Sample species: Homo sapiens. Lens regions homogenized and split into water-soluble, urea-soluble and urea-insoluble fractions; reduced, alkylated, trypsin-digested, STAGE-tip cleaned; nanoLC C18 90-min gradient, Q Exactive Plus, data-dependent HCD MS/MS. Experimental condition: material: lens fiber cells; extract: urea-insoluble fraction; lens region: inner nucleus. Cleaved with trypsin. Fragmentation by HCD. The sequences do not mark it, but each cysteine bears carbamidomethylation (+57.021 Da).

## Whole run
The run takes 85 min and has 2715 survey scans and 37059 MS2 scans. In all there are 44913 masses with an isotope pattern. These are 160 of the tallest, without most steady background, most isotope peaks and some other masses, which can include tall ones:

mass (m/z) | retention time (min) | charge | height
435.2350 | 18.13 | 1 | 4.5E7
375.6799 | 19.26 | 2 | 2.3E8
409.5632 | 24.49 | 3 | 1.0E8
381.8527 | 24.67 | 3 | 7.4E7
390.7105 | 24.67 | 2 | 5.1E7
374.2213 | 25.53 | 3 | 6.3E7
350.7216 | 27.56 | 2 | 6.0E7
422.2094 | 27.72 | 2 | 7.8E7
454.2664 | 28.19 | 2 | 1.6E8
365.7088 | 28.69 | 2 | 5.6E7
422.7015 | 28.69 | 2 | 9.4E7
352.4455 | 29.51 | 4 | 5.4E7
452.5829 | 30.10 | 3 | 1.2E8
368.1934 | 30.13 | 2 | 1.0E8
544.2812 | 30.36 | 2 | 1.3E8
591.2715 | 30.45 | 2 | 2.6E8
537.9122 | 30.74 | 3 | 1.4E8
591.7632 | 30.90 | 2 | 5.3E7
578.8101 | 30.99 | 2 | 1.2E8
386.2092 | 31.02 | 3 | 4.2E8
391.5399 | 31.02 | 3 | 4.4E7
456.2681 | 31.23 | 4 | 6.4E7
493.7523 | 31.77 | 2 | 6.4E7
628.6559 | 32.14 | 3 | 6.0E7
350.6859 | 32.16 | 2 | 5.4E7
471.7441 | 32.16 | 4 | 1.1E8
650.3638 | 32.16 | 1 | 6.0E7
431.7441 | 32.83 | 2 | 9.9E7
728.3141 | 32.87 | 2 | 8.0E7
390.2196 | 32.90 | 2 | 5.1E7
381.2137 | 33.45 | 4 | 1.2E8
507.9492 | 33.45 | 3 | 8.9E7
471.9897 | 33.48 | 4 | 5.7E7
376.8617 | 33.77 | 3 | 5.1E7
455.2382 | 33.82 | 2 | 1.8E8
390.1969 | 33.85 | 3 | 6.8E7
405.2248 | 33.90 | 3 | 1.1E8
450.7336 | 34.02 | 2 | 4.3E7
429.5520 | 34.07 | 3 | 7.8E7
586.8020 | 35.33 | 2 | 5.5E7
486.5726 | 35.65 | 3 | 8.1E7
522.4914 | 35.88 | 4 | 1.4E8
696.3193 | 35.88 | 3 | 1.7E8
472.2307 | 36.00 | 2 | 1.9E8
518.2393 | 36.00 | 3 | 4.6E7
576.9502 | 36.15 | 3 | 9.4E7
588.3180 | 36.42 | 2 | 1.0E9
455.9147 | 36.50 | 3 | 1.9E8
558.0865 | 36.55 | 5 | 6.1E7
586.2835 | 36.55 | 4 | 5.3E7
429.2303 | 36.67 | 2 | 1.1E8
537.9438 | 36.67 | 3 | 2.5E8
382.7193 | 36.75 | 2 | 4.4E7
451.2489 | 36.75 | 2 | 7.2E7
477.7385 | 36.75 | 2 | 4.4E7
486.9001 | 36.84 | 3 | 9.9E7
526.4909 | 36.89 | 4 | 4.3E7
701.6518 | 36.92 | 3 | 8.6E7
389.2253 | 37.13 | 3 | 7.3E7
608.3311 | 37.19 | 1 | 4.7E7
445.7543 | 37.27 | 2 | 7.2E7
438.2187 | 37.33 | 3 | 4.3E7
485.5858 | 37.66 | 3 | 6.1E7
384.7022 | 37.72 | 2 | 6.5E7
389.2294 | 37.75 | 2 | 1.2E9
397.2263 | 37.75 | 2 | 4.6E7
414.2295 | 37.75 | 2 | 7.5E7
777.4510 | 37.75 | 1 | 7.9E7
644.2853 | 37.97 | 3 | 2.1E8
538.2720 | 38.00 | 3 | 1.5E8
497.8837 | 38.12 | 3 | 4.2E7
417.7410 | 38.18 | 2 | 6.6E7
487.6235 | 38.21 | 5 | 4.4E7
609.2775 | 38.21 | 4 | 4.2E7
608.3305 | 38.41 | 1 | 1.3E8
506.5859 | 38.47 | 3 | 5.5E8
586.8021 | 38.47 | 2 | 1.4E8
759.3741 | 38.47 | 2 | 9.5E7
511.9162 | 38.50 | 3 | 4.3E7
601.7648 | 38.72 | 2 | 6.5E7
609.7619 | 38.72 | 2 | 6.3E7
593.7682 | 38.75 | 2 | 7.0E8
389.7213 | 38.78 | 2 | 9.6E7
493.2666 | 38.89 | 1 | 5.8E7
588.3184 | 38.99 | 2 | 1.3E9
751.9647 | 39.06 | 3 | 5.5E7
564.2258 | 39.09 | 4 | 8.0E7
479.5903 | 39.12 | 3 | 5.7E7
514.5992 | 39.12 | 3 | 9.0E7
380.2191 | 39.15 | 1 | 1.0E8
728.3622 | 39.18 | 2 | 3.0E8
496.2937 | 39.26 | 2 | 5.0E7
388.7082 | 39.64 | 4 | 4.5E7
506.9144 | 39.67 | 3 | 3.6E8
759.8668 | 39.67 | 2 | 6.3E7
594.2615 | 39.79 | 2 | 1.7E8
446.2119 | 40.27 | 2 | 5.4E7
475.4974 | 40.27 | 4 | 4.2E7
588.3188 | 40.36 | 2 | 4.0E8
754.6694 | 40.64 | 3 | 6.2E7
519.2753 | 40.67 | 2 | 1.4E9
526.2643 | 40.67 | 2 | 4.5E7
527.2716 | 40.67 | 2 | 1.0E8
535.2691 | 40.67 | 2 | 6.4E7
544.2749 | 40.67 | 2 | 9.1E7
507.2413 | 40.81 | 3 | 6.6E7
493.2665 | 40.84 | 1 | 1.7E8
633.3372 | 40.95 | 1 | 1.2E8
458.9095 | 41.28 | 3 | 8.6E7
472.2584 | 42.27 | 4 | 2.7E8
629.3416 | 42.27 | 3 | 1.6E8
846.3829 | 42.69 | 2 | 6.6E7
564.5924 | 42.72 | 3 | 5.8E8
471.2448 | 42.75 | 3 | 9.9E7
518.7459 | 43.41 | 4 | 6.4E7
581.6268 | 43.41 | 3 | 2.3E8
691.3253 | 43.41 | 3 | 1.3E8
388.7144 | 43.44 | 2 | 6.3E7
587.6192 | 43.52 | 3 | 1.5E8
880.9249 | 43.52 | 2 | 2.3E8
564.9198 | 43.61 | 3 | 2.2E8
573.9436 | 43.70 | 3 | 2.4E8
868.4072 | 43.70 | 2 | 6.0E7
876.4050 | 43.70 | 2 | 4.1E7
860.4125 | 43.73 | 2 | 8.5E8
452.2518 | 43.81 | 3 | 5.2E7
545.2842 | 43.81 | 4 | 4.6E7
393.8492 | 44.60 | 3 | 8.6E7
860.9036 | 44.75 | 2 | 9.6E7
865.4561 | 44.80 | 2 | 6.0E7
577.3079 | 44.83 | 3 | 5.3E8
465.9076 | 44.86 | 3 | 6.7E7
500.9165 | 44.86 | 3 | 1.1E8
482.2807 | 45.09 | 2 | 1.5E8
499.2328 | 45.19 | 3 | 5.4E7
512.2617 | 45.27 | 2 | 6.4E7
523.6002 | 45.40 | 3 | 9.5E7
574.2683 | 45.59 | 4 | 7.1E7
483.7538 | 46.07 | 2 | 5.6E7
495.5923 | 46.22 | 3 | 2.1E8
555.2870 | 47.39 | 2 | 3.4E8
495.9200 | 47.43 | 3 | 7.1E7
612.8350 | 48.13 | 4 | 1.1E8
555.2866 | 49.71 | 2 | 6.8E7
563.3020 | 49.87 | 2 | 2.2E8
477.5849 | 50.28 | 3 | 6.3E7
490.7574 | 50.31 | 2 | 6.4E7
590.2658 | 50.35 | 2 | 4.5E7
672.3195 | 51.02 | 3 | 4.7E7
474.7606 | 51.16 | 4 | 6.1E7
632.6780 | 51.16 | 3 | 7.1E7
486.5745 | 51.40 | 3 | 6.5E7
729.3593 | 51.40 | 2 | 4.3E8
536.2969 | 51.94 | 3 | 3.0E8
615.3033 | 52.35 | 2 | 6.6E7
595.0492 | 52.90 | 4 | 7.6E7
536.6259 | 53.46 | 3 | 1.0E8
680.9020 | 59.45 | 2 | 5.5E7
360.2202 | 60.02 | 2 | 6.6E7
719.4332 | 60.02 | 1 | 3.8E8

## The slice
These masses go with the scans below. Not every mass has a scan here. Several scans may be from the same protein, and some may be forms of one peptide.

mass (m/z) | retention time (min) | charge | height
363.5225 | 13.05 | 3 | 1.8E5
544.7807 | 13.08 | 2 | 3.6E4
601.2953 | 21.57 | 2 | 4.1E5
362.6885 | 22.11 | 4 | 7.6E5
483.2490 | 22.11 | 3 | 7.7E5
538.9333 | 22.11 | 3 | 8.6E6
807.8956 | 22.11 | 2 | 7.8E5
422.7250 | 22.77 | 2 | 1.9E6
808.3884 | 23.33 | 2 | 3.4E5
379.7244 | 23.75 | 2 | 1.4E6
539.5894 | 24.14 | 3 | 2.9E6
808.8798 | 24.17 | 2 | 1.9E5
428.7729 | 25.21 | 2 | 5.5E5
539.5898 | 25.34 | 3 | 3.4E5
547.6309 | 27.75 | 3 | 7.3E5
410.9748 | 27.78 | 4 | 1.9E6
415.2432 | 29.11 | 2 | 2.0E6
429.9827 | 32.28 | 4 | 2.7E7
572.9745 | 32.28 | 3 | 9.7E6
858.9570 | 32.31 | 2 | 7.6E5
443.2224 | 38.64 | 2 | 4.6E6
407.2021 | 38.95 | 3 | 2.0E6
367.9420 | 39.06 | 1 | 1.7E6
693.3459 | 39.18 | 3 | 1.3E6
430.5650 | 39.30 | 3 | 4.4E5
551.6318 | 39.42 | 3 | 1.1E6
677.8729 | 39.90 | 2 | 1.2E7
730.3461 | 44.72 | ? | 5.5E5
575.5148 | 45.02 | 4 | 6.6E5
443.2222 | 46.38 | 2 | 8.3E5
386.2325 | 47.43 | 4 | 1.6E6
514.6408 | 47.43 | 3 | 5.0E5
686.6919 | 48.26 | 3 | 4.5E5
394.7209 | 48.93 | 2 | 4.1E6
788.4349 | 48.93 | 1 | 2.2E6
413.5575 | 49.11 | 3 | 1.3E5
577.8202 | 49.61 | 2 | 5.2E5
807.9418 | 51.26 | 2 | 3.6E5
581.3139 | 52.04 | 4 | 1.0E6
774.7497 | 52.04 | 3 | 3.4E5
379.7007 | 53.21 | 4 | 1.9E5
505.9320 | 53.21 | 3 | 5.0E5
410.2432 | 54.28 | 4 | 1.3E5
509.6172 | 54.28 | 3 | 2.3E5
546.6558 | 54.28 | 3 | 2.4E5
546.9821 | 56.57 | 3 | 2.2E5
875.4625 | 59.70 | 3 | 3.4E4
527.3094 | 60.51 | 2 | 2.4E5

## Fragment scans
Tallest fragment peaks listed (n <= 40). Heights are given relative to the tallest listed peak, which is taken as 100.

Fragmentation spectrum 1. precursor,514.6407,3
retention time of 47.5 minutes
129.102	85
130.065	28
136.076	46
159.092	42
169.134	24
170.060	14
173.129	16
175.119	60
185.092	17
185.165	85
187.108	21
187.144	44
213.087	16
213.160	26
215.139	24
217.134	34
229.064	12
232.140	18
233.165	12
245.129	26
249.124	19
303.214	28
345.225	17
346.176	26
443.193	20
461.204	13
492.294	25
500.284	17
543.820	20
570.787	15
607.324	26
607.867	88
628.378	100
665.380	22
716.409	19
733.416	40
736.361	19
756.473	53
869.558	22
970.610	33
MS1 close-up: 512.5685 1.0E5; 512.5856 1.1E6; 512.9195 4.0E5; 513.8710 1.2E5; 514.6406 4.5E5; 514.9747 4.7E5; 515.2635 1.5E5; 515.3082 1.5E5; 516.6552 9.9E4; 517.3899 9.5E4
Ions assigned:
303.214: y2 +RK
628.378: y5 +PLD
756.473: y6 +K
869.558: y7 +I
970.610: y8 +T
607.867: y10^2 +PF
665.380: y11^2 +D
213.160: b2 +VL
129.102: y1-H2O
185.165: a2
346.176: internal PFT
461.204: internal DPFT
Proposed peptides:
1) VLDPFTIKPLDRK	0.99
Protein: Transketolase (TKT, P29401)

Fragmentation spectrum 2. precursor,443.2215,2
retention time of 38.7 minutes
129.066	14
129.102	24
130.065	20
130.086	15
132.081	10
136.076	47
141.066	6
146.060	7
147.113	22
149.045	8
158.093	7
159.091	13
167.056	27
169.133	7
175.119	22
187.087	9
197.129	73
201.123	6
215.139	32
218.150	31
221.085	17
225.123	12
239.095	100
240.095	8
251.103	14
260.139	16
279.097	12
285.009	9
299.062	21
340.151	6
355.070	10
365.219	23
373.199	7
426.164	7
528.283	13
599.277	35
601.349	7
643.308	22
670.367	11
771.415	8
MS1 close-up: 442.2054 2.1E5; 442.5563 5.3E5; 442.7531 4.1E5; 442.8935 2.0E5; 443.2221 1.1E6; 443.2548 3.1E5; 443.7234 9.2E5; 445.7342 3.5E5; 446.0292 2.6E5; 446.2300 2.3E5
Ions assigned:
147.113: y1 +K
218.150: y2 +A
365.219: y3 +F
528.283: y4 +Y
643.308: y5 +N(+0.98)
129.102: y1-H2O
130.086: y1-NH3
201.123: y2-NH3
225.123: b2-H2O
340.151: b3-H2O
215.139: a2
426.164: internal N(+0.98)YF
136.076: imm(Y)
Proposed peptides:
1) ELN(+0.98)YFAK	0.65
2) ELDYFAK	0.30
More than one peptide fits the precursor and some of the fragments.
Protein: Phosphoglycerate kinase 1 (PGK1, P00558), if the peptide is right

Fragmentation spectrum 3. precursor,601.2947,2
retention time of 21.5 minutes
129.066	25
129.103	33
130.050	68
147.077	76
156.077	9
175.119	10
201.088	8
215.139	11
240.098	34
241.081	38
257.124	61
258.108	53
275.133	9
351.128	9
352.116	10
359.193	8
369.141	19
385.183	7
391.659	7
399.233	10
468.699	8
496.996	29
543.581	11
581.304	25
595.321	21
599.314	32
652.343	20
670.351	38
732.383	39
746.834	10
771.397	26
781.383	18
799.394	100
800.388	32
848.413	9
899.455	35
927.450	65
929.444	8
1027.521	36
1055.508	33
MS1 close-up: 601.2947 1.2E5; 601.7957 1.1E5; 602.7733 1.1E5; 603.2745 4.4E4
Ions assigned:
147.077: y1 +Q
275.133: y2 +Q
399.233: b3 +EIR
599.314: b5 +AE
670.351: b6 +A
799.394: b7 +E
927.450: b8 +Q
1055.508: b9 +Q
129.066: y1-H2O
130.050: y1-NH3
257.124: y2-H2O
258.108: y2-NH3
385.183: y3-H2O
581.304: b5-H2O
652.343: b6-H2O
781.383: b7-H2O
215.139: a2
771.397: a7
899.455: a8
1027.521: a9
201.088: internal AE
Proposed peptides:
1) EIRAEAEQQQ	0.99
Protein: Phakinin (BFSP2, Q13515)

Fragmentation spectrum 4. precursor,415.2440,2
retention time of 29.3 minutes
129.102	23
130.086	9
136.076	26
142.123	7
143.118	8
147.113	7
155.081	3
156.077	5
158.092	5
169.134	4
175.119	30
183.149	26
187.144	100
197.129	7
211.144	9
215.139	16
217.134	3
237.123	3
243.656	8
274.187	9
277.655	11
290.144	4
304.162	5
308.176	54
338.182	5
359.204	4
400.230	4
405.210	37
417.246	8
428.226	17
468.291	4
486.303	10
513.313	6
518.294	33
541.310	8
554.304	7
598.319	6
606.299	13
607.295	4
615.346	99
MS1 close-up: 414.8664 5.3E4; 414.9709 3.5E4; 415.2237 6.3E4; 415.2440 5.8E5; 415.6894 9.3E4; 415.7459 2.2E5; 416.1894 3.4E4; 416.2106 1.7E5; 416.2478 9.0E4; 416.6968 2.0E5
Ions assigned:
304.162: y2 +RE
405.210: y3 +T
518.294: y4 +I
615.346: y5 +P
308.176: y5^2
215.139: b2 +TI
598.319: y5-NH3
197.129: b2-H2O
187.144: a2
183.149: internal IP-CO
211.144: internal IP
468.291: internal PITR
Proposed peptides:
1) TIPITRE	0.95
Protein: Alpha-crystallin B chain (CRYAB, P02511)

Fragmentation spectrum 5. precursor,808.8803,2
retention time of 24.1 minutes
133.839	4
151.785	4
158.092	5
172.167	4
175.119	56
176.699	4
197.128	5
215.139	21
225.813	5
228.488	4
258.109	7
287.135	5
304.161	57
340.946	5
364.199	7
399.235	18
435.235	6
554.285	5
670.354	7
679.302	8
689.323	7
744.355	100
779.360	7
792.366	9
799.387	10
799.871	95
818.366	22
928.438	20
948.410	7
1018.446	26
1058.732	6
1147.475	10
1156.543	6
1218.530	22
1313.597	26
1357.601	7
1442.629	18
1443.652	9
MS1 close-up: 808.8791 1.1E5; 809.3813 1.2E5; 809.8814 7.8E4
Against scan 3, the neutral mass is about 415.17 Da heavier. Recurring here: that scan's b3, b6 and b7.
Ions assigned:
175.119: y1 +R
304.161: y2 +E
689.323: y5 +QQQ(+0.98)
818.366: y6 +Q(+0.98)
1018.446: y8 +AE
1147.475: y9 +E
1218.530: y10 +A
744.355: y12^2 +IR
399.235: b3 +EIR
670.354: b6 +AEA
799.387: b7 +E
928.438: b8 +Q(+0.98)
1313.597: b11 +QQQ(+0.98)
1442.629: b12 +E
158.092: y1-NH3
287.135: y2-NH3
1357.601: y11-NH3
679.302: y11-NH3^2
215.139: a2
799.871: precursor-H2O^2
258.109: internal Q(+0.98)Q
Proposed peptides:
1) EIRAEAEQ(+0.98)QQQ(+0.98)ER	0.85
2) EIRAEAEQ(+0.98)QQ(+0.98)QER	0.10
Too few site-determining ions to place the modification firmly.
Protein: Phakinin (BFSP2, Q13515)

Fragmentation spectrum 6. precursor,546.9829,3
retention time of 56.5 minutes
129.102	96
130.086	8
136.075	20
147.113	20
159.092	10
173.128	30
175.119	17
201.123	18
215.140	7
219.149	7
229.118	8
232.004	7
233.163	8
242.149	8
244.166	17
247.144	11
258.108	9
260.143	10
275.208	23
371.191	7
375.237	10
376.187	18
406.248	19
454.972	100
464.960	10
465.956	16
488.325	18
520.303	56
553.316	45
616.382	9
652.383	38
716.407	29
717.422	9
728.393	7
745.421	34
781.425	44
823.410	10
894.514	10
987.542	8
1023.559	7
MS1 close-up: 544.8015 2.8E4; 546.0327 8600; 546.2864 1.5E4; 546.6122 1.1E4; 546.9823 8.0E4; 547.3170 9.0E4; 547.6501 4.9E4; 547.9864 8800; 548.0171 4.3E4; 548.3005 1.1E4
Ions assigned:
147.113: y1 +K
275.208: y2 +K
406.248: y3 +M
553.316: y4 +F
652.383: y5 +V
781.425: y6 +E
894.514: y7 +L
1023.559: y8 +Q(+0.98)
375.237: b3 +KVF
488.325: b4 +L
616.382: b5 +Q
745.421: b6 +Q(+0.98)
987.542: b8 +LE
129.102: y1-H2O
130.086: y1-NH3
728.393: b6-NH3
371.191: internal LQQ(+0.98)
376.187: internal EVF
Proposed peptides:
1) KVFLQQ(+0.98)LEVFMKK	0.98
Protein: Betaine--homocysteine S-methyltransferase 1 (BHMT, Q93088)

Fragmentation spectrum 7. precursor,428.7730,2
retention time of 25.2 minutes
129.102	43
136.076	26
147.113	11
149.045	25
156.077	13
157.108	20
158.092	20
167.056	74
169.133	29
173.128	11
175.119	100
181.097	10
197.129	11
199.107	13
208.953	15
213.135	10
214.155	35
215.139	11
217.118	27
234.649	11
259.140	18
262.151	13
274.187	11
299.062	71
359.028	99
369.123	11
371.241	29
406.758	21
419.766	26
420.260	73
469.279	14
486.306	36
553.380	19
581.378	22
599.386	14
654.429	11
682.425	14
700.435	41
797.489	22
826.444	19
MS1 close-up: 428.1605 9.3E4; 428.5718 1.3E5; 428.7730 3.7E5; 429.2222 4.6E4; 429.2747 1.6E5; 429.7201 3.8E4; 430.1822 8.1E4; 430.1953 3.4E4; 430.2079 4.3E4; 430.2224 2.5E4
Ions assigned:
175.119: y1 +R
486.306: y4 +PIT
599.386: y5 +I
700.435: y6 +T
371.241: b3 +RTI
234.649: b4^2 +P
581.378: b5 +I
682.425: b6 +T
157.108: y1-H2O
158.092: y1-NH3
259.140: y2-NH3
469.279: y4-NH3
553.380: a5
654.429: a6
419.766: precursor-H2O^2
420.260: precursor-NH3^2
Proposed peptides:
1) RTIPITR	0.99
Protein: Alpha-crystallin B chain (CRYAB, P02511)

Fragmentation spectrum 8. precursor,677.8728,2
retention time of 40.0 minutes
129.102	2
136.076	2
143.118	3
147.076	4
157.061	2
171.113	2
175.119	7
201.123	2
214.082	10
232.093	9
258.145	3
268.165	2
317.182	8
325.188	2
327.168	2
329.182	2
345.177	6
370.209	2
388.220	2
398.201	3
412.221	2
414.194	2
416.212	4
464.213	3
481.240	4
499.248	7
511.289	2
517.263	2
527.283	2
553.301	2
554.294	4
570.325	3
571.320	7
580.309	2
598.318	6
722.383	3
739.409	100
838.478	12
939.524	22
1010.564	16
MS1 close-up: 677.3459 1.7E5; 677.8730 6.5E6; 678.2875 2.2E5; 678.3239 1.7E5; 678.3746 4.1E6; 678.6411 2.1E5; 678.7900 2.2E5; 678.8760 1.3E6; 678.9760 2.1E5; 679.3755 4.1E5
Ions assigned:
175.119: y1 +R
571.320: y5
739.409: y7 +PA
370.209: y7^2
838.478: y8 +V
939.524: y9 +T
1010.564: y10 +A
232.093: b3 +SSG
345.177: b4 +L
416.212: b5 +A
517.263: b6 +T
554.294: y5-NH3
722.383: y7-NH3
157.061: b2-H2O
214.082: b3-H2O
327.168: b4-H2O
398.201: b5-H2O
499.248: b6-H2O
598.318: b7-H2O
147.076: a2
317.182: a4
388.220: a5
143.118: internal GL-CO
171.113: internal GL
201.123: internal TV
258.145: internal SGL
268.165: internal VPA
329.182: internal SGLA
Proposed peptides:
1) SSGLATVPAPGLER	0.99
Protein: Phakinin (BFSP2, Q13515)

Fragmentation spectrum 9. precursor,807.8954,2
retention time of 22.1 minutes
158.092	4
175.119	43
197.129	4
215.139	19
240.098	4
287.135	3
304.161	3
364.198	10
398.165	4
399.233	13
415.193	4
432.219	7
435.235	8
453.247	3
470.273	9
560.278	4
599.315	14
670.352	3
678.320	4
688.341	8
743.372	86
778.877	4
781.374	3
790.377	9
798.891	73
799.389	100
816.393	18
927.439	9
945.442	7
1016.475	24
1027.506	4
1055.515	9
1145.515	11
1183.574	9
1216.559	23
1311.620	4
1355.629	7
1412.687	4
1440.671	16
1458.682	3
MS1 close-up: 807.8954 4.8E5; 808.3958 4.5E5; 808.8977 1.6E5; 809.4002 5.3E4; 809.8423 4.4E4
Against scan 5, this peptide measures about 1.97 Da lighter. Recurring here: scan 5's b3, b6, b7, y1 and y2. Shifted by that mass: that scan's b11 to 1311.620, b12 to 1440.671, y6 to 816.393, y8 to 1016.475, y9 to 1145.515.
Ions assigned:
175.119: y1 +R
304.161: y2 +E
432.219: y3 +Q
560.278: y4 +Q
688.341: y5 +Q
816.393: y6 +Q
945.442: y7 +E
1016.475: y8 +A
1145.515: y9 +E
1216.559: y10 +A
743.372: y12^2 +IR
399.233: b3 +EIR
470.273: b4 +A
599.315: b5 +E
670.352: b6 +A
799.389: b7 +E
927.439: b8 +Q
1055.515: b9 +Q
1183.574: b10 +Q
1311.620: b11 +Q
1440.671: b12 +E
158.092: y1-NH3
287.135: y2-NH3
415.193: y3-NH3
1355.629: y11-NH3
678.320: y11-NH3^2
453.247: b4-NH3
781.374: b7-H2O
215.139: a2
798.891: precursor-H2O^2
Proposed peptides:
1) EIRAEAEQQQQER	0.99
Protein: Phakinin (BFSP2, Q13515)

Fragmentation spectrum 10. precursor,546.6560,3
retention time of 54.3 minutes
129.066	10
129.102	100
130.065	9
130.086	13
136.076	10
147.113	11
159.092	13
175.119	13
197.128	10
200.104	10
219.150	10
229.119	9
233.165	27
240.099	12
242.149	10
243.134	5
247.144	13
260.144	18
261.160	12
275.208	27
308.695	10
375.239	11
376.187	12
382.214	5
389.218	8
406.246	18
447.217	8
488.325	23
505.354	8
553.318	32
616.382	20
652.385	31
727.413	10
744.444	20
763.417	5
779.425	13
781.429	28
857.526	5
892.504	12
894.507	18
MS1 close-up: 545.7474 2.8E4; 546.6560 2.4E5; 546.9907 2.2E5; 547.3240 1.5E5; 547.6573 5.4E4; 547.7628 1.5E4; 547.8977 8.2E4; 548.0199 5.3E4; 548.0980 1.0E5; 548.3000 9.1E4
Compared with scan 6, the neutral mass is about 0.98 Da lighter. Shared peaks include that scan's b5, y1, y2, y3, y4, y5, y6 and y7. Shifted by that mass: scan 6's b6 to 744.444.
Ions assigned:
147.113: y1 +K
275.208: y2 +K
406.246: y3 +M
553.318: y4 +F
652.385: y5 +V
781.429: y6 +E
894.507: y7 +L
375.239: b3 +KVF
488.325: b4 +L
616.382: b5 +Q
308.695: b5^2
744.444: b6 +Q
857.526: b7 +L
129.102: y1-H2O
130.086: y1-NH3
389.218: y3-NH3
763.417: y6-H2O
382.214: y6-H2O^2
727.413: b6-NH3
219.150: internal VF-CO
229.119: internal EV
233.165: internal FL-CO
242.149: internal LQ
243.134: internal LE
247.144: internal VF
260.144: internal MK
261.160: internal FL
376.187: internal EVF
Proposed peptides:
1) KVFLQQLEVFMKK	0.99
Protein: Betaine--homocysteine S-methyltransferase 1 (BHMT, Q93088)

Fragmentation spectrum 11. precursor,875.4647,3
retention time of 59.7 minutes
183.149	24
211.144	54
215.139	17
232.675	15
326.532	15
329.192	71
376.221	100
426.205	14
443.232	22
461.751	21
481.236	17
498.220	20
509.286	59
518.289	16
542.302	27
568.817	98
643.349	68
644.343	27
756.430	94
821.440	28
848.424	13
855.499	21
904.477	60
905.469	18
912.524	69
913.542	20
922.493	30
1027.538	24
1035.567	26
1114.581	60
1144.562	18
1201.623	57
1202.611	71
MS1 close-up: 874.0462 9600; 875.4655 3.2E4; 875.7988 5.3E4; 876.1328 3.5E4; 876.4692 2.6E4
Ions assigned:
329.192: y3 +GPR
443.232: y4 +N
542.302: y5 +V
643.349: y6 +T
756.430: y7 +L
855.499: y8 +V
912.524: y9 +G
1027.538: y10 +D
1114.581: y11 +S
1201.623: y12 +S
211.144: b2 +IP
821.440: b8
922.493: b9 +T
1035.567: b10 +I
426.205: y4-NH3
904.477: b9-H2O
183.149: a2
215.139: internal LT
498.220: internal PADVD
Proposed peptides:
1) IPADVDPLTITSSLSSDGVLTVNGPR	0.99
Protein: Alpha-crystallin B chain (CRYAB, P02511)

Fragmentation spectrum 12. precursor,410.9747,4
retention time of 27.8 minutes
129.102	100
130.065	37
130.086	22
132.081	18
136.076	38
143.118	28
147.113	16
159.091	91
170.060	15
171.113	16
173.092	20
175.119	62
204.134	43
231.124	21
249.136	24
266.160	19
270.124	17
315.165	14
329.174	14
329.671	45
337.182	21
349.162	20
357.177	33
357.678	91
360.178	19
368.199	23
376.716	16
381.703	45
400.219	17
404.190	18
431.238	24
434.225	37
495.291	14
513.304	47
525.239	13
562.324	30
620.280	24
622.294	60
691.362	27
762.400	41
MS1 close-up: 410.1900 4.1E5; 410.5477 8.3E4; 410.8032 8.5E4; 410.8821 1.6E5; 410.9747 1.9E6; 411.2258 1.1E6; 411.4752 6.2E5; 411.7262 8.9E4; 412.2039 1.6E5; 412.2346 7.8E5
Ions assigned:
147.113: y1 +K
204.134: y2 +G
434.225: y4 +TE
562.324: y5 +K
691.362: y6 +E
231.124: y6^3
762.400: y7 +A
381.703: y7^2
431.238: y8^2 +V
266.160: b2 +KH
129.102: y1-H2O
130.086: y1-NH3
315.165: y3-H2O
337.182: y6-H2O^2
249.136: b2-NH3
159.091: imm(W)
Proposed peptides:
1) KHINTWVAEKTEGK	0.99
Protein: Serpin B6 (SERPINB6, P35237)

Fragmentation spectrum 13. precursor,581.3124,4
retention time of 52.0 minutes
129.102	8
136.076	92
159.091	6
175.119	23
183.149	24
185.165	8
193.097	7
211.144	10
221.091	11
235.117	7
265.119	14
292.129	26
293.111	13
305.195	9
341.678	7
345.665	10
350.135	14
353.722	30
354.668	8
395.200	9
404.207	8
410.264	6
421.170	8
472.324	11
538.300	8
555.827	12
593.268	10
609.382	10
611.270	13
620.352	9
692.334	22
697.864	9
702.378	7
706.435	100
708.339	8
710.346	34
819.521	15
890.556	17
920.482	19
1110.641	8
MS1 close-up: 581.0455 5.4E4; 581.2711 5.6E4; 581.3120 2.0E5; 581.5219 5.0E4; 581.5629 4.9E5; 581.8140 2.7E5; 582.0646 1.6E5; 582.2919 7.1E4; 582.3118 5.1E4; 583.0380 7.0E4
Ions assigned:
175.119: y1 +R
472.324: y4 +AIL
609.382: y5 +H
305.195: y5^2
706.435: y6 +P
353.722: y6^2
819.521: y7 +L
410.264: y7^2
890.556: y8 +A
1110.641: y10 +GY
555.827: y10^2
620.352: y11^2 +E
538.300: y14^3 +PIY
710.346: b7
404.207: b8^2 +P
920.482: b9 +I
593.268: b6-H2O
692.334: b7-H2O
395.200: b8-H2O^2
183.149: internal PI-CO
193.097: internal GY-CO
211.144: internal PI
221.091: internal GY
235.117: internal PH
265.119: internal YE-CO
292.129: internal GYA
293.111: internal YE
350.135: internal YEG
421.170: internal EGYA
136.076: imm(Y)
Proposed peptides:
1) DGVTHTVPIYEGYALPHAILR	0.99
Protein: Actin, cytoplasmic 2 (ACTG1, P63261) (or a close relative)

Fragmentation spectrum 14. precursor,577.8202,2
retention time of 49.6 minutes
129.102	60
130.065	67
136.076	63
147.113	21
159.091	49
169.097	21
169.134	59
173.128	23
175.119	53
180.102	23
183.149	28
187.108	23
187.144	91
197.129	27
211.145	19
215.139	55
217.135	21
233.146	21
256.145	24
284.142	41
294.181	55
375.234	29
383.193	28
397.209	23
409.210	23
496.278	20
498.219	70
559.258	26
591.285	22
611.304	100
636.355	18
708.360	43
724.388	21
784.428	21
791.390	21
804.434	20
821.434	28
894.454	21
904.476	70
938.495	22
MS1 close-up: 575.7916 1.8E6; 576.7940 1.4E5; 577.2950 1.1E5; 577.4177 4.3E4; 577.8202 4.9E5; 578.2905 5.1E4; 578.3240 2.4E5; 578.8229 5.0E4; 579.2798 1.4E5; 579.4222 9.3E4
Ions assigned:
211.145: b2 +IP
397.209: b4 +AD
496.278: b5 +V
611.304: b6 +D
708.360: b7 +P
821.434: b8 +L
215.139: y2-H2O
904.476: b9-H2O
183.149: a2
383.193: internal PADV
498.219: internal PADVD
Proposed peptides:
1) IPADVDPLTIT	0.99
Protein: Alpha-crystallin B chain (CRYAB, P02511)

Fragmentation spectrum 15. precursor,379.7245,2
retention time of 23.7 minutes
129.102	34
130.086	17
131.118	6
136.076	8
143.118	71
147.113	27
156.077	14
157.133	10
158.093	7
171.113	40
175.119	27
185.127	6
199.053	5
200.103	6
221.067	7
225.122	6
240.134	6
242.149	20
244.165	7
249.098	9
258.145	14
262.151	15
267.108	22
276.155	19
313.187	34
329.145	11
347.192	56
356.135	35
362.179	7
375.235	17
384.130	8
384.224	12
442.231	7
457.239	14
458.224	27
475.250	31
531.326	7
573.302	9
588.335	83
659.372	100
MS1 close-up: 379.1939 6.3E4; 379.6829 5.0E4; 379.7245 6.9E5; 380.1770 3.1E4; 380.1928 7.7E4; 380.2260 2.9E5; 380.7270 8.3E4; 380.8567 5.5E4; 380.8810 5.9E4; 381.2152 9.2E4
Ions assigned:
147.113: y1 +K
276.155: y2 +E
347.192: y3 +A
475.250: y4 +Q
588.335: y5 +L
659.372: y6 +A
171.113: b2 +VA
129.102: y1-H2O
130.086: y1-NH3
258.145: y2-H2O
457.239: y4-H2O
458.224: y4-NH3
143.118: a2
157.133: internal AL-CO
185.127: internal AL
200.103: internal QA
242.149: internal LQ
313.187: internal ALQ
329.145: internal QAE
384.224: internal ALQA
442.231: internal LQAE
Proposed peptides:
1) VALQAEK	0.99
Protein: Pterin-4-alpha-carbinolamine dehydratase (PCBD1, P61457) (or a close relative)

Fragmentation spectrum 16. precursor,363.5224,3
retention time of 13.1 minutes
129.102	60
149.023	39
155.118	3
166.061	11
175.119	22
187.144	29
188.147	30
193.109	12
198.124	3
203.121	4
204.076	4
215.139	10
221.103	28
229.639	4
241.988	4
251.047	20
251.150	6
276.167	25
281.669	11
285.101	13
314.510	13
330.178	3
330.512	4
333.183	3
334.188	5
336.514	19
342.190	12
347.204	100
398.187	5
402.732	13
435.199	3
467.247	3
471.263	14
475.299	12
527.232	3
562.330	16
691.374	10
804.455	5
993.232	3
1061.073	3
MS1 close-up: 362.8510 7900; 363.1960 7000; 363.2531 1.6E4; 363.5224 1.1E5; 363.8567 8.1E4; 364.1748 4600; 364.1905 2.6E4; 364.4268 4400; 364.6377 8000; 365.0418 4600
Ions assigned:
175.119: y1 +R
276.167: y2 +T
347.204: y3 +A
475.299: y4 +K
562.330: y5 +S
281.669: y5^2
691.374: y6 +E
804.455: y7 +L
402.732: y7^2
471.263: y8^2 +H
314.510: y8^3
285.101: b2 +M(+15.99)H
398.187: b3 +L
527.232: b4 +E
330.178: y3-NH3
229.639: y4-NH3^2
221.103: b2-CH4SO
334.188: b3-CH4SO
342.190: precursor-CH4SO^3
251.150: internal HL
Proposed peptides:
1) M(+15.99)HLESKATR	0.99
Protein: Phakinin (BFSP2, Q13515)

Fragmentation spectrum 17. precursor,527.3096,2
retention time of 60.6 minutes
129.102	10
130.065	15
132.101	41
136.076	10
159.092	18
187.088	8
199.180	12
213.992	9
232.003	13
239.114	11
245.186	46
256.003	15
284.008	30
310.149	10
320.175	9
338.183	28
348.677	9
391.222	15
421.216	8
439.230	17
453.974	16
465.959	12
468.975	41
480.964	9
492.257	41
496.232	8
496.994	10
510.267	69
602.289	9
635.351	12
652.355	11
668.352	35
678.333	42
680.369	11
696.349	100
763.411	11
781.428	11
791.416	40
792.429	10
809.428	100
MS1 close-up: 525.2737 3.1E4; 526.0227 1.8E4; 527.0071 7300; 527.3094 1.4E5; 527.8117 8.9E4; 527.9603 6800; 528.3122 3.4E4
Ions assigned:
132.101: y1 +L
245.186: y2 +I
338.183: b3 +SIH
439.230: b4 +T
510.267: b5 +A
696.349: b6 +W
348.677: b6^2
809.428: b7 +L
320.175: b3-H2O
421.216: b4-H2O
492.257: b5-H2O
678.333: b6-H2O
791.416: b7-H2O
668.352: a6
239.114: internal HT
310.149: internal HTA
496.232: internal HTAW
159.092: imm(W)
Proposed peptides:
1) SIHTAWLIL	0.99
Protein: Bisphosphoglycerate mutase (BPGM, P07738)

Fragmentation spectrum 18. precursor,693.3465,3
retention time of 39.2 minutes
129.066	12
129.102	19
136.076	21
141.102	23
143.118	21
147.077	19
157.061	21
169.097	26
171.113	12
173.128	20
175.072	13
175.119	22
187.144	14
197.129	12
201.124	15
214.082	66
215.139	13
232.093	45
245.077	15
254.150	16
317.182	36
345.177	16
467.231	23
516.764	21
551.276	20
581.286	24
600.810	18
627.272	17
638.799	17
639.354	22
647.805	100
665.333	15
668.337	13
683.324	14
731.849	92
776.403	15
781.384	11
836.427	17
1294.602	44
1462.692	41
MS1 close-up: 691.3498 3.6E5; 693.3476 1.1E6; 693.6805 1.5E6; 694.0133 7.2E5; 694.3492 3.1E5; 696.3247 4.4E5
Relative to scan 8, the neutral mass is about 723.29 Da heavier. Recurring here: that scan's b3 and b4. Moved by the same mass, divided by the ion's charge: scan 8's y5 to 1294.602 (y12 here), y7 to 1462.692 (y14 here), y7^2 to 731.849 (y14^2 here).
Ions assigned:
627.272: y6
1294.602: y12
647.805: y12^2
683.324: y13^2 +A
1462.692: y14 +P
731.849: y14^2
781.384: y15^2 +V
175.072: b2 +SS
232.093: b3 +G
345.177: b4 +L
245.077: y2-H2O
638.799: y12-H2O^2
157.061: b2-H2O
214.082: b3-H2O
147.077: a2
317.182: a4
129.066: internal GA
141.102: internal PA-CO
143.118: internal GL-CO
169.097: internal PA
171.113: internal GL
173.128: internal TV-CO
197.129: internal VP
201.124: internal TV
668.337: internal PGLERD
Proposed peptides:
1) SSGLATVPAPGLERDHGAVED	0.90
Protein: Phakinin (BFSP2, Q13515)

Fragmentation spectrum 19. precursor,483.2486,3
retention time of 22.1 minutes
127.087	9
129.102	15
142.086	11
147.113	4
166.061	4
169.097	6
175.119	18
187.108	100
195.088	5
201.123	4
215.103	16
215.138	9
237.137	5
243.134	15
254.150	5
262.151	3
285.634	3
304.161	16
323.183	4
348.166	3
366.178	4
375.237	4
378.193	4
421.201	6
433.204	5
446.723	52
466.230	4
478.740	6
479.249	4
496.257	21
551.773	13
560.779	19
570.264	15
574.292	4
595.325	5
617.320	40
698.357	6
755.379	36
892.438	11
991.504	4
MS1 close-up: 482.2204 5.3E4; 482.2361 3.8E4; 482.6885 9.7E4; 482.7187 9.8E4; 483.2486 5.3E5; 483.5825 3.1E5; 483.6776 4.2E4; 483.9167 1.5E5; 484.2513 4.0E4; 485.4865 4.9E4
Ions assigned:
175.119: y1 +R
304.161: y2 +E
433.204: y3 +E
570.264: y4 +H
285.634: y4^2
698.357: y5 +K
755.379: y6 +G
378.193: y6^2
892.438: y7 +H
446.723: y7^2
991.504: y8 +V
496.257: y8^2
560.779: y9^2 +E
617.320: y10^2 +I
215.103: b2 +DV
551.773: y9-H2O^2
187.108: a2
195.088: internal HG
215.138: internal IE-CO
237.137: internal VH
243.134: internal IE
323.183: internal HGK
348.166: internal EVH-H2O
366.178: internal EVH
Proposed peptides:
1) DVIEVHGKHEER	0.99
Protein: Alpha-crystallin B chain (CRYAB, P02511)

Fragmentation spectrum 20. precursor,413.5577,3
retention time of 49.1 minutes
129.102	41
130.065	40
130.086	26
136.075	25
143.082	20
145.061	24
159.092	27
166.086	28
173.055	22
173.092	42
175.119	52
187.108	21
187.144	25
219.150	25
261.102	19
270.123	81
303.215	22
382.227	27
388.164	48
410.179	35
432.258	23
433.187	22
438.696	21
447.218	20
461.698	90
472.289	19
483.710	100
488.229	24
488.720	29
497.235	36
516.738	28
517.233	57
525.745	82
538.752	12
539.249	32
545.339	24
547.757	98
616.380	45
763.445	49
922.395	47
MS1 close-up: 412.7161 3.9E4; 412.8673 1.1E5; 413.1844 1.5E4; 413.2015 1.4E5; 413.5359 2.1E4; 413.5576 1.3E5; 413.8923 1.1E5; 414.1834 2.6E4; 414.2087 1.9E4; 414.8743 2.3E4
Ions assigned:
175.119: y1 +R
303.215: y2 +K
432.258: y3 +E
545.339: y4 +L
616.380: y5 +A
763.445: y6 +F
382.227: y6^2
173.055: b2 +DG
145.061: a2
Proposed peptides:
1) DGGFVFALEKR	0.99
Protein: Betaine--homocysteine S-methyltransferase 1 (BHMT, Q93088)

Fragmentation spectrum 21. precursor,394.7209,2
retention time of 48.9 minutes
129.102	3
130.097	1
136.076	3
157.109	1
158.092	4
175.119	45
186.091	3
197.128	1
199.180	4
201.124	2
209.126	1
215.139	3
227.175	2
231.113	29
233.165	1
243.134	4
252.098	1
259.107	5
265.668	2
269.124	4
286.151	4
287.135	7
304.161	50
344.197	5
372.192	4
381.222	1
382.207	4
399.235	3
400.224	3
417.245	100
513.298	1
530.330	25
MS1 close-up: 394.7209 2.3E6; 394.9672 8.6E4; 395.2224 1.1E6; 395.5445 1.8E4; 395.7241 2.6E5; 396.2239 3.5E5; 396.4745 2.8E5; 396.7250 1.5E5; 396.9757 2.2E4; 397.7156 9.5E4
Ions assigned:
175.119: y1 +R
304.161: y2 +E
417.245: y3 +I
530.330: y4 +L
265.668: y4^2
372.192: b4
157.109: y1-H2O
158.092: y1-NH3
286.151: y2-H2O
287.135: y2-NH3
399.235: y3-H2O
513.298: y4-NH3
199.180: internal LI-CO
201.124: internal SL
215.139: internal IE-CO
227.175: internal LI
243.134: internal IE
Proposed peptides:
1) GNSLIER	0.90
Protein: Spectrin alpha chain, non-erythrocytic 1 (SPTAN1, Q13813)

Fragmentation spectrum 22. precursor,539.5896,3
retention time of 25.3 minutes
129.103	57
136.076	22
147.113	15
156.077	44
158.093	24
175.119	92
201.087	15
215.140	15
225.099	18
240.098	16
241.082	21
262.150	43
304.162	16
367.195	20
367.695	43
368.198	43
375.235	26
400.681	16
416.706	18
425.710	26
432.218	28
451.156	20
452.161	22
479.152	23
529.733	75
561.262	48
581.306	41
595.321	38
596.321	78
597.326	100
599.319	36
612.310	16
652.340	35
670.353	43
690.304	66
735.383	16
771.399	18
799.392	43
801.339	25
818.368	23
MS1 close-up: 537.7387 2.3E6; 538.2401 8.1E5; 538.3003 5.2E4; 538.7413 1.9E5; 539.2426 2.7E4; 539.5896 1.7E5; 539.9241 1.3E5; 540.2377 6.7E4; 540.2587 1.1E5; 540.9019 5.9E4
Same neutral mass as scan 5, in a different charge state. A modification may sit on another residue here, which would move the fragments between the two sites. Recurring here: that scan's b6, b7, y1, y2 and y6.
Ions assigned:
175.119: y1 +R
304.162: y2 +E
432.218: y3 +Q
561.262: y4 +Q(+0.98)
690.304: y5 +Q(+0.98)
818.368: y6 +Q
599.319: b5
670.353: b6 +A
799.392: b7 +E
158.093: y1-NH3
801.339: y6-NH3
400.681: y6-H2O^2
581.306: b5-H2O
652.340: b6-H2O
215.140: a2
771.399: a7
Proposed peptides:
1) EIRAEAEQQ(+0.98)Q(+0.98)QER	0.85
2) EIRAEAEQQ(+0.98)QQ(+0.98)ER	0.10
Too few site-determining ions to place the modification firmly.
Protein: Phakinin (BFSP2, Q13515)

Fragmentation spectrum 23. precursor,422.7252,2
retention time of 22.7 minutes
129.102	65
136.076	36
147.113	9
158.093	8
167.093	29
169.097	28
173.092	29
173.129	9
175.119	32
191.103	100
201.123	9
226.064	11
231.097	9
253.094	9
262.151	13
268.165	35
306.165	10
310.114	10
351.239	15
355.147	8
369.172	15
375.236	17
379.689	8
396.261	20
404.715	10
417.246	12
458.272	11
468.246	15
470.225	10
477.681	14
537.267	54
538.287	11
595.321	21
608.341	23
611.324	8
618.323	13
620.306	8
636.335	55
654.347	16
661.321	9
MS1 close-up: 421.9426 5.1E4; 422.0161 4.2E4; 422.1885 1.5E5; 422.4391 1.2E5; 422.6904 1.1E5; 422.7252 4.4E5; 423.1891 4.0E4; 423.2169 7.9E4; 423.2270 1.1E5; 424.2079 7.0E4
Ions assigned:
191.103: y2 +TA
654.347: b6
173.092: y2-H2O
369.172: b3-H2O
537.267: b5-H2O
636.335: b6-H2O
231.097: a2
268.165: internal PAV
396.261: internal KPAV
Proposed peptides:
1) EEKPAVTA	0.25
Protein: Alpha-crystallin B chain (CRYAB, P02511), if the peptide is right

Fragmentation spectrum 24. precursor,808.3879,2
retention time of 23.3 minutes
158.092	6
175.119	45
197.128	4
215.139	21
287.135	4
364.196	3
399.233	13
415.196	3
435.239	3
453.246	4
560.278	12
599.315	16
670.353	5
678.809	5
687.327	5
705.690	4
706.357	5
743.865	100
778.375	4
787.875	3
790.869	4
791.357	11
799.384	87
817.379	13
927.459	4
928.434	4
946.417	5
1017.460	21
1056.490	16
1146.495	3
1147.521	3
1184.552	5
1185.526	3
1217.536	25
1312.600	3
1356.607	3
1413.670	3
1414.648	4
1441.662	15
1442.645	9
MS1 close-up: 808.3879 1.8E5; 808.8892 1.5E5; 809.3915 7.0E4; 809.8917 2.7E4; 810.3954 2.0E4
Against scan 5, this peptide measures about 0.98 Da lighter. The peaks in common include scan 5's b3, b6, b7, b8 and y1. Shifted by that mass: scan 5's b11 to 1312.600, b12 to 1441.662, y6 to 817.379, y8 to 1017.460, y9 to 1146.495.
Ions assigned:
175.119: y1 +R
560.278: y4 +QQE
817.379: y6 +Q(+0.98)Q
946.417: y7 +E
1017.460: y8 +A
1146.495: y9 +E
1217.536: y10 +A
687.327: y11^2 +R
743.865: y12^2 +I
399.233: b3 +EIR
599.315: b5 +AE
670.353: b6 +A
799.384: b7 +E
928.434: b8 +Q(+0.98)
1056.490: b9 +Q
1184.552: b10 +Q
1312.600: b11 +Q
1441.662: b12 +E
158.092: y1-NH3
287.135: y2-NH3
415.196: y3-NH3
1356.607: y11-NH3
678.809: y11-NH3^2
453.246: b4-NH3
215.139: a2
Proposed peptides:
1) EIRAEAEQ(+0.98)QQQER	0.50
2) EIRAEAEQQ(+0.98)QQER	0.50
Too few site-determining ions to place the modification firmly.
Protein: Phakinin (BFSP2, Q13515)

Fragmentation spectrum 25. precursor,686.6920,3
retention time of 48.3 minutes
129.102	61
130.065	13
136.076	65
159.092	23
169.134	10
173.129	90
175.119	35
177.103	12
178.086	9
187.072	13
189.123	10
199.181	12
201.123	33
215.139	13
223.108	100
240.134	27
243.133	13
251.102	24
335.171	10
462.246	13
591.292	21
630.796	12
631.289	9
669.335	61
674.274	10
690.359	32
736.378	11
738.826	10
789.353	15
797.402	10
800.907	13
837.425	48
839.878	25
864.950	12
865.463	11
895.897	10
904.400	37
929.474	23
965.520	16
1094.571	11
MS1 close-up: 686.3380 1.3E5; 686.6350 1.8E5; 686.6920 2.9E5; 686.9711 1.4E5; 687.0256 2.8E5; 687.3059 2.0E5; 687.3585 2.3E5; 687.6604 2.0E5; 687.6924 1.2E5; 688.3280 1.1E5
Ions assigned:
175.119: y1 +R
462.246: y3 +WT
591.292: y4 +E
690.359: y5 +V
837.425: y6 +F
965.520: y7 +K
1094.571: y8 +E
736.378: y11^2 +LTY
800.907: y12^2 +E
864.950: y13^2 +K
929.474: y14^2 +E
201.123: b2 +TV
173.129: a2
215.139: internal LT
243.133: internal EL
136.076: imm(Y)
159.092: imm(W)
Proposed peptides:
1) TVEKELTYEKFVEWTR	0.99
Protein: Serpin B6 (SERPINB6, P35237)

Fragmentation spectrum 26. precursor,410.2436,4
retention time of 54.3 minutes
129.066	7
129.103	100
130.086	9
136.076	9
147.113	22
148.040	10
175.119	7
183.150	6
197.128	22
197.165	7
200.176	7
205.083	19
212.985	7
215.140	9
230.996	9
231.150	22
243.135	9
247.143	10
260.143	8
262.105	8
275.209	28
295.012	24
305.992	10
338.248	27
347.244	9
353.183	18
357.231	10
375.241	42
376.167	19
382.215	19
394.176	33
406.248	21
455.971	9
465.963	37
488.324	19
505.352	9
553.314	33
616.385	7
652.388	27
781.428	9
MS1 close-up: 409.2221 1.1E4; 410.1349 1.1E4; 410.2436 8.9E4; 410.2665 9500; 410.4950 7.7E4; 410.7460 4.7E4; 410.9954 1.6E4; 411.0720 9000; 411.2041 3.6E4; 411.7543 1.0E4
The same neutral mass as scan 10, at another charge and at about the same time. Recurring here: that scan's b4, b5, y1, y2, y3, y4, y5 and y6.
Ions assigned:
147.113: y1 +K
275.209: y2 +K
406.248: y3 +M
553.314: y4 +F
652.388: y5 +V
781.428: y6 +E
375.241: b3 +KVF
488.324: b4 +L
616.385: b5 +Q
129.103: y1-H2O
130.086: y1-NH3
382.215: y6-H2O^2
357.231: b3-H2O
200.176: a2
347.244: a3
Proposed peptides:
1) KVFLQQLEVFMKK	0.99
Protein: Betaine--homocysteine S-methyltransferase 1 (BHMT, Q93088)

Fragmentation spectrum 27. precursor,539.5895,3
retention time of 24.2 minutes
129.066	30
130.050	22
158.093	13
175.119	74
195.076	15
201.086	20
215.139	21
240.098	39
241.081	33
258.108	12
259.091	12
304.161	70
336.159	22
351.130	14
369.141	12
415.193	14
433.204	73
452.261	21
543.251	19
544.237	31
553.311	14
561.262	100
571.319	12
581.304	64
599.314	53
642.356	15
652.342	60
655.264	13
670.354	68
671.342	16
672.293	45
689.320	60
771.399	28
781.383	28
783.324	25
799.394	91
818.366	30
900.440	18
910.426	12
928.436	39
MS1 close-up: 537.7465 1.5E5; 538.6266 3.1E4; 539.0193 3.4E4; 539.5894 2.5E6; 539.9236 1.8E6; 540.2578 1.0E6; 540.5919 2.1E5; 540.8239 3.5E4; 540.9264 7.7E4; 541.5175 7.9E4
The same precursor as scan 22. A modification may sit on another residue here, which would move the fragments between the two sites. Shared peaks include scan 22's b5, b6, b7, y1, y2, y4 and y6.
Ions assigned:
175.119: y1 +R
304.161: y2 +E
433.204: y3 +Q(+0.98)
561.262: y4 +Q
689.320: y5 +Q
818.366: y6 +Q(+0.98)
599.314: b5
670.354: b6 +A
799.394: b7 +E
928.436: b8 +Q(+0.98)
158.093: y1-NH3
415.193: y3-H2O
543.251: y4-H2O
544.237: y4-NH3
672.293: y5-NH3
336.159: y5-H2O^2
452.261: b4-H2O
581.304: b5-H2O
652.342: b6-H2O
781.383: b7-H2O
910.426: b8-H2O
215.139: a2
571.319: a5
642.356: a6
771.399: a7
900.440: a8
201.086: internal AE
241.081: internal EQ(+0.98)-H2O
258.108: internal Q(+0.98)Q
259.091: internal EQ(+0.98)
Proposed peptides:
1) EIRAEAEQ(+0.98)QQQ(+0.98)ER	0.98
Protein: Phakinin (BFSP2, Q13515)

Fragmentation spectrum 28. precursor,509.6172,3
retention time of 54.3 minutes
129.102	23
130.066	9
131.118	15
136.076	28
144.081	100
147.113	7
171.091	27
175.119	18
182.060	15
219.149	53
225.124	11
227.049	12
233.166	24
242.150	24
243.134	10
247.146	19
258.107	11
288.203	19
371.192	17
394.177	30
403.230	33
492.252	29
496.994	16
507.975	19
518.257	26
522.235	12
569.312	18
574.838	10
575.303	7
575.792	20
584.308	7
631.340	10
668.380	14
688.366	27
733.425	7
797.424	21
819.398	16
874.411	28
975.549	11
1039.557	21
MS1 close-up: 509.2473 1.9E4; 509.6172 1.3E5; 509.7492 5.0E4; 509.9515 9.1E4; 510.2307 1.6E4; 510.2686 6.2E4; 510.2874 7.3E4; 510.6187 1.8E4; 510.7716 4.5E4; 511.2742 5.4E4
Ions assigned:
147.113: y1 +K
569.312: y4 +FM(+15.99)K
668.380: y5 +V
797.424: y6 +E
1039.557: y8 +Q(+0.98)L
584.308: y9^2 +Q
247.146: b2 +VF
129.102: y1-H2O
733.425: y6-CH4SO
975.549: y8-CH4SO
575.303: y9-H2O^2
575.792: y9-NH3^2
219.149: a2
371.192: internal LQQ(+0.98)
394.177: internal VFM(+15.99)
Proposed peptides:
1) VFLQQ(+0.98)LEVFM(+15.99)KK	0.85
2) VFLQ(+0.98)QLEVFM(+15.99)KK	0.15
Too few site-determining ions to place the modification firmly.
Protein: Betaine--homocysteine S-methyltransferase 1 (BHMT, Q93088)

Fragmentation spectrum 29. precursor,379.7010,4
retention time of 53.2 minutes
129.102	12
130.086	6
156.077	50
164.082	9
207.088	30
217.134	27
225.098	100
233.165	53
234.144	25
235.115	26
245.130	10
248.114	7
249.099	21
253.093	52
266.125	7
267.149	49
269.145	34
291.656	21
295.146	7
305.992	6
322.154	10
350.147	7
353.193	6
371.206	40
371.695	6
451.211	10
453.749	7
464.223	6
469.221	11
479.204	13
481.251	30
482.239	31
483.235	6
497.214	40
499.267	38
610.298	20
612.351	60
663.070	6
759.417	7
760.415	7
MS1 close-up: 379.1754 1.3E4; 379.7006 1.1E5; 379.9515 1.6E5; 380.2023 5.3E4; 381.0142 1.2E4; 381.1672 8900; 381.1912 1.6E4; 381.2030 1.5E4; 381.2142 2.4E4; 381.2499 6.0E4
Ions assigned:
234.144: y2 +SK
371.206: y3 +H
499.267: y4 +Q
612.351: y5 +I
759.417: y6 +F
453.749: y7^2 +F
253.093: b2 +DH
350.147: b3 +P
497.214: b4 +F
610.298: b5 +L
129.102: y1-H2O
130.086: y1-NH3
353.193: y3-H2O
481.251: y4-H2O
482.239: y4-NH3
371.695: y6-NH3^2
479.204: b4-H2O
225.098: a2
322.154: a3
469.221: a4
217.134: internal PF-CO
245.130: internal PF
266.125: internal QH
267.149: internal FF-CO
295.146: internal FF
Proposed peptides:
1) DHPFLFFIQHSK	0.99
Protein: Serpin B6 (SERPINB6, P35237)

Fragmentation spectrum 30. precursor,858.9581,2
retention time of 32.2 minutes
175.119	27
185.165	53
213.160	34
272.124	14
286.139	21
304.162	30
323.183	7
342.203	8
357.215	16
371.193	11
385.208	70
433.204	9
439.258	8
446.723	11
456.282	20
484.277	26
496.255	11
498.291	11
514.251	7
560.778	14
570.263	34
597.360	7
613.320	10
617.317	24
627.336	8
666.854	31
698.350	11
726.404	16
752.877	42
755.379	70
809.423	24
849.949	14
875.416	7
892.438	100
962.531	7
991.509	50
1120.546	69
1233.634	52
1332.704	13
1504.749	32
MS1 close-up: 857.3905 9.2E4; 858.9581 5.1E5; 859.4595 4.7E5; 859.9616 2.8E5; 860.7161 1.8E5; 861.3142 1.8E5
Against scan 19, this peptide measures about 269.18 Da heavier. Shared peaks include scan 19's y4, y6, y7, y7^2, y8, y8^2, y9^2 and y10^2. Shifted by that mass: scan 19's b2 to 484.277 (b5 here).
Ions assigned:
175.119: y1 +R
304.162: y2 +E
433.204: y3 +E
570.263: y4 +H
755.379: y6 +GK
892.438: y7 +H
446.723: y7^2
991.509: y8 +V
496.255: y8^2
1120.546: y9 +E
560.778: y9^2
1233.634: y10 +I
617.317: y10^2
1332.704: y11 +V
666.854: y11^2
1504.749: y13 +GD
752.877: y13^2
809.423: y14^2 +L
213.160: b2 +VL
385.208: b4 +GD
484.277: b5 +V
597.360: b6 +I
726.404: b7 +E
962.531: b9 +VH
875.416: y7-NH3
185.165: a2
357.215: a4
456.282: a5
849.949: precursor-H2O^2
272.124: internal GDV
286.139: internal LGD
323.183: internal HGK
342.203: internal VIE
Proposed peptides:
1) VLGDVIEVHGKHEER	0.99
Protein: Alpha-crystallin B chain (CRYAB, P02511)

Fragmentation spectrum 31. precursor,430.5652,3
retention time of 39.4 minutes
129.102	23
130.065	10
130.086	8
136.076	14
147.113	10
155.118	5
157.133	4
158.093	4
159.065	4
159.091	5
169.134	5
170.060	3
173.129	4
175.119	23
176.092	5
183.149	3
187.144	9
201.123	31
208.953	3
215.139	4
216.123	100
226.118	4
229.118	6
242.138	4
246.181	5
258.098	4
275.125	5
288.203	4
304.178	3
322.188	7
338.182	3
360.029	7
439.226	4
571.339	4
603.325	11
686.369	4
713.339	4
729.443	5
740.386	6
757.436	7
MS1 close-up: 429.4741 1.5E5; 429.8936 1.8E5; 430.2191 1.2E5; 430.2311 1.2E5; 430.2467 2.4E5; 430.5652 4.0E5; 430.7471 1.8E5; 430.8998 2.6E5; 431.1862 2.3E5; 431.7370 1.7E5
Ions assigned:
175.119: y1 +R
288.203: y2 +I
603.325: y4 +PW(+31.99)
740.386: y5 +H
439.226: y6^2 +H
229.118: b2 +DI
158.093: y1-NH3
201.123: a2
322.188: internal AIH
159.091: imm(W)
Proposed peptides:
1) DIAIHHPW(+31.99)IR	0.85
Protein: Alpha-crystallin B chain (CRYAB, P02511)

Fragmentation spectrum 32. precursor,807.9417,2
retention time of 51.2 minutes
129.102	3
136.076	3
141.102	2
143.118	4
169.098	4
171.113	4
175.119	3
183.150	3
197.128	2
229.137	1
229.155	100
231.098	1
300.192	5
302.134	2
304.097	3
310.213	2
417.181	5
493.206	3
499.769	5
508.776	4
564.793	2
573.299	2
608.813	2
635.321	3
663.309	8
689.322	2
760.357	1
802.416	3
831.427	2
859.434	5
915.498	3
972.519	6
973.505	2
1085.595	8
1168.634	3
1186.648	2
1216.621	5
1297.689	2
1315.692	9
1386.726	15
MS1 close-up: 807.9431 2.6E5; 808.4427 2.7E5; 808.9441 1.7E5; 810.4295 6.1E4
Ions assigned:
229.155: y2 +PL
300.192: y3 +A
171.113: b2 +VA
663.309: b6
760.357: b7 +P
859.434: b8 +V
972.519: b9 +L
1085.595: b10 +L
1186.648: b11 +T
1315.692: b12 +E
1386.726: b13 +A
1168.634: b11-H2O
1297.689: b12-H2O
143.118: a2
141.102: internal AP-CO
169.098: internal AP
197.128: internal PV
231.098: internal TE
302.134: internal TEA
310.213: internal PVL
493.206: internal PEEH
689.322: internal PEEHPV
Proposed peptides:
1) VAPEEHPVLLTEAPL	0.99
Protein: Actin, cytoplasmic 2 (ACTG1, P63261) (or a close relative)

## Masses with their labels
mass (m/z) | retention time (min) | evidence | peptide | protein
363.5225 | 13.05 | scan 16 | M(+15.99)HLESKATR | BFSP2
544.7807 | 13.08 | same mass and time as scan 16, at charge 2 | M(+15.99)HLESKATR | BFSP2
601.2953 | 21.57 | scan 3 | EIRAEAEQQQ | BFSP2
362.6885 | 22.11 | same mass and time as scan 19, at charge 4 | DVIEVHGKHEER | CRYAB
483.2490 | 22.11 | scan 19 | DVIEVHGKHEER | CRYAB
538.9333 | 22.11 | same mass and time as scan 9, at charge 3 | EIRAEAEQQQQER | BFSP2
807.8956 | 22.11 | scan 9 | EIRAEAEQQQQER | BFSP2
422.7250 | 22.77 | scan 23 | EEKPAVTA (only a guess) | CRYAB, if the peptide is right
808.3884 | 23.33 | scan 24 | EIRAEAEQ(+0.98)QQQER (site uncertain) | BFSP2
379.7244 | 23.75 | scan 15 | VALQAEK | PCBD1 (or a close relative)
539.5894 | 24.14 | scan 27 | EIRAEAEQ(+0.98)QQQ(+0.98)ER | BFSP2
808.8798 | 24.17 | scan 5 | EIRAEAEQ(+0.98)QQQ(+0.98)ER (site uncertain) | BFSP2
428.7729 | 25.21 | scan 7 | RTIPITR | CRYAB
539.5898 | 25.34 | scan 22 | EIRAEAEQQ(+0.98)Q(+0.98)QER (site uncertain) | BFSP2
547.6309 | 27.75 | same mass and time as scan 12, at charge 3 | KHINTWVAEKTEGK | SERPINB6
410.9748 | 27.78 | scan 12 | KHINTWVAEKTEGK | SERPINB6
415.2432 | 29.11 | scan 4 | TIPITRE | CRYAB
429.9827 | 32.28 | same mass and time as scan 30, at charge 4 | VLGDVIEVHGKHEER | CRYAB
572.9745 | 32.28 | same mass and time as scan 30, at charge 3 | VLGDVIEVHGKHEER | CRYAB
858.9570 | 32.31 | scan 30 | VLGDVIEVHGKHEER | CRYAB
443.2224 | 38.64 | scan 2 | ELN(+0.98)YFAK (uncertain) | PGK1, if the peptide is right
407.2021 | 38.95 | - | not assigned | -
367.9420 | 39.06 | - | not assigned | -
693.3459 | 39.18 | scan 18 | SSGLATVPAPGLERDHGAVED | BFSP2
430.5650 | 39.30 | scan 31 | DIAIHHPW(+31.99)IR | CRYAB
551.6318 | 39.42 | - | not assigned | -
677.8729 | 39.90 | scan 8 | SSGLATVPAPGLER | BFSP2
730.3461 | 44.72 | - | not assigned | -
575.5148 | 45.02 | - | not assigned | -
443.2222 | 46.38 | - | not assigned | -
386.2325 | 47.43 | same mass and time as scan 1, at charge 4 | VLDPFTIKPLDRK | TKT
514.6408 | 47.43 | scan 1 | VLDPFTIKPLDRK | TKT
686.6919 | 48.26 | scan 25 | TVEKELTYEKFVEWTR | SERPINB6
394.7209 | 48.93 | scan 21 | GNSLIER | SPTAN1
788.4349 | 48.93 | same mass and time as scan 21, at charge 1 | GNSLIER | SPTAN1
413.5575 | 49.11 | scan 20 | DGGFVFALEKR | BHMT
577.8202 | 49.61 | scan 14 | IPADVDPLTIT | CRYAB
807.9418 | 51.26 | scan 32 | VAPEEHPVLLTEAPL | ACTG1 (or a close relative)
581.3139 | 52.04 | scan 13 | DGVTHTVPIYEGYALPHAILR | ACTG1 (or a close relative)
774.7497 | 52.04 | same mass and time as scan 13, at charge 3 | DGVTHTVPIYEGYALPHAILR | ACTG1 (or a close relative)
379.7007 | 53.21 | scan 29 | DHPFLFFIQHSK | SERPINB6
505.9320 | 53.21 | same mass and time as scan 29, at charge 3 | DHPFLFFIQHSK | SERPINB6
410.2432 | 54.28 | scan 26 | KVFLQQLEVFMKK | BHMT
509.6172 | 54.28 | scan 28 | VFLQQ(+0.98)LEVFM(+15.99)KK (site uncertain) | BHMT
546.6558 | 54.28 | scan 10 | KVFLQQLEVFMKK | BHMT
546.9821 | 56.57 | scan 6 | KVFLQQ(+0.98)LEVFMKK | BHMT
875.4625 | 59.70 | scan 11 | IPADVDPLTITSSLSSDGVLTVNGPR | CRYAB
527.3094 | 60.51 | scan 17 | SIHTAWLIL | BPGM

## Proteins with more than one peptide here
- Scans 3, 5, 8, 9, 16, 18, 22, 24 and 27: 5 peptides of Phakinin (BFSP2, Q13515). These scans cover residues 90-110, 138-146 and 376-388 of its 415 residues.
- Scans 4, 7, 11, 14, 19, 30 and 31: 7 peptides of Alpha-crystallin B chain (CRYAB, P02511). These scans cover residues 2-11, 93-107, 124-149 and 157-164 of its 175 residues. Scan 23 may belong here too.
- Scans 6, 10, 20, 26 and 28: 3 peptides of Betaine--homocysteine S-methyltransferase 1 (BHMT, Q93088). These scans cover residues 26-36 and 139-151 of its 406 residues.
- Scans 12, 25 and 29: 3 peptides of Serpin B6 (SERPINB6, P35237). These scans cover residues 132-145, 243-258 and 352-363 of its 376 residues.
- Scans 13 and 32: 2 peptides of Actin, cytoplasmic 2 (ACTG1, P63261). These scans cover residues 96-110 and 157-177 of its 375 residues. Each could also come from a close relative.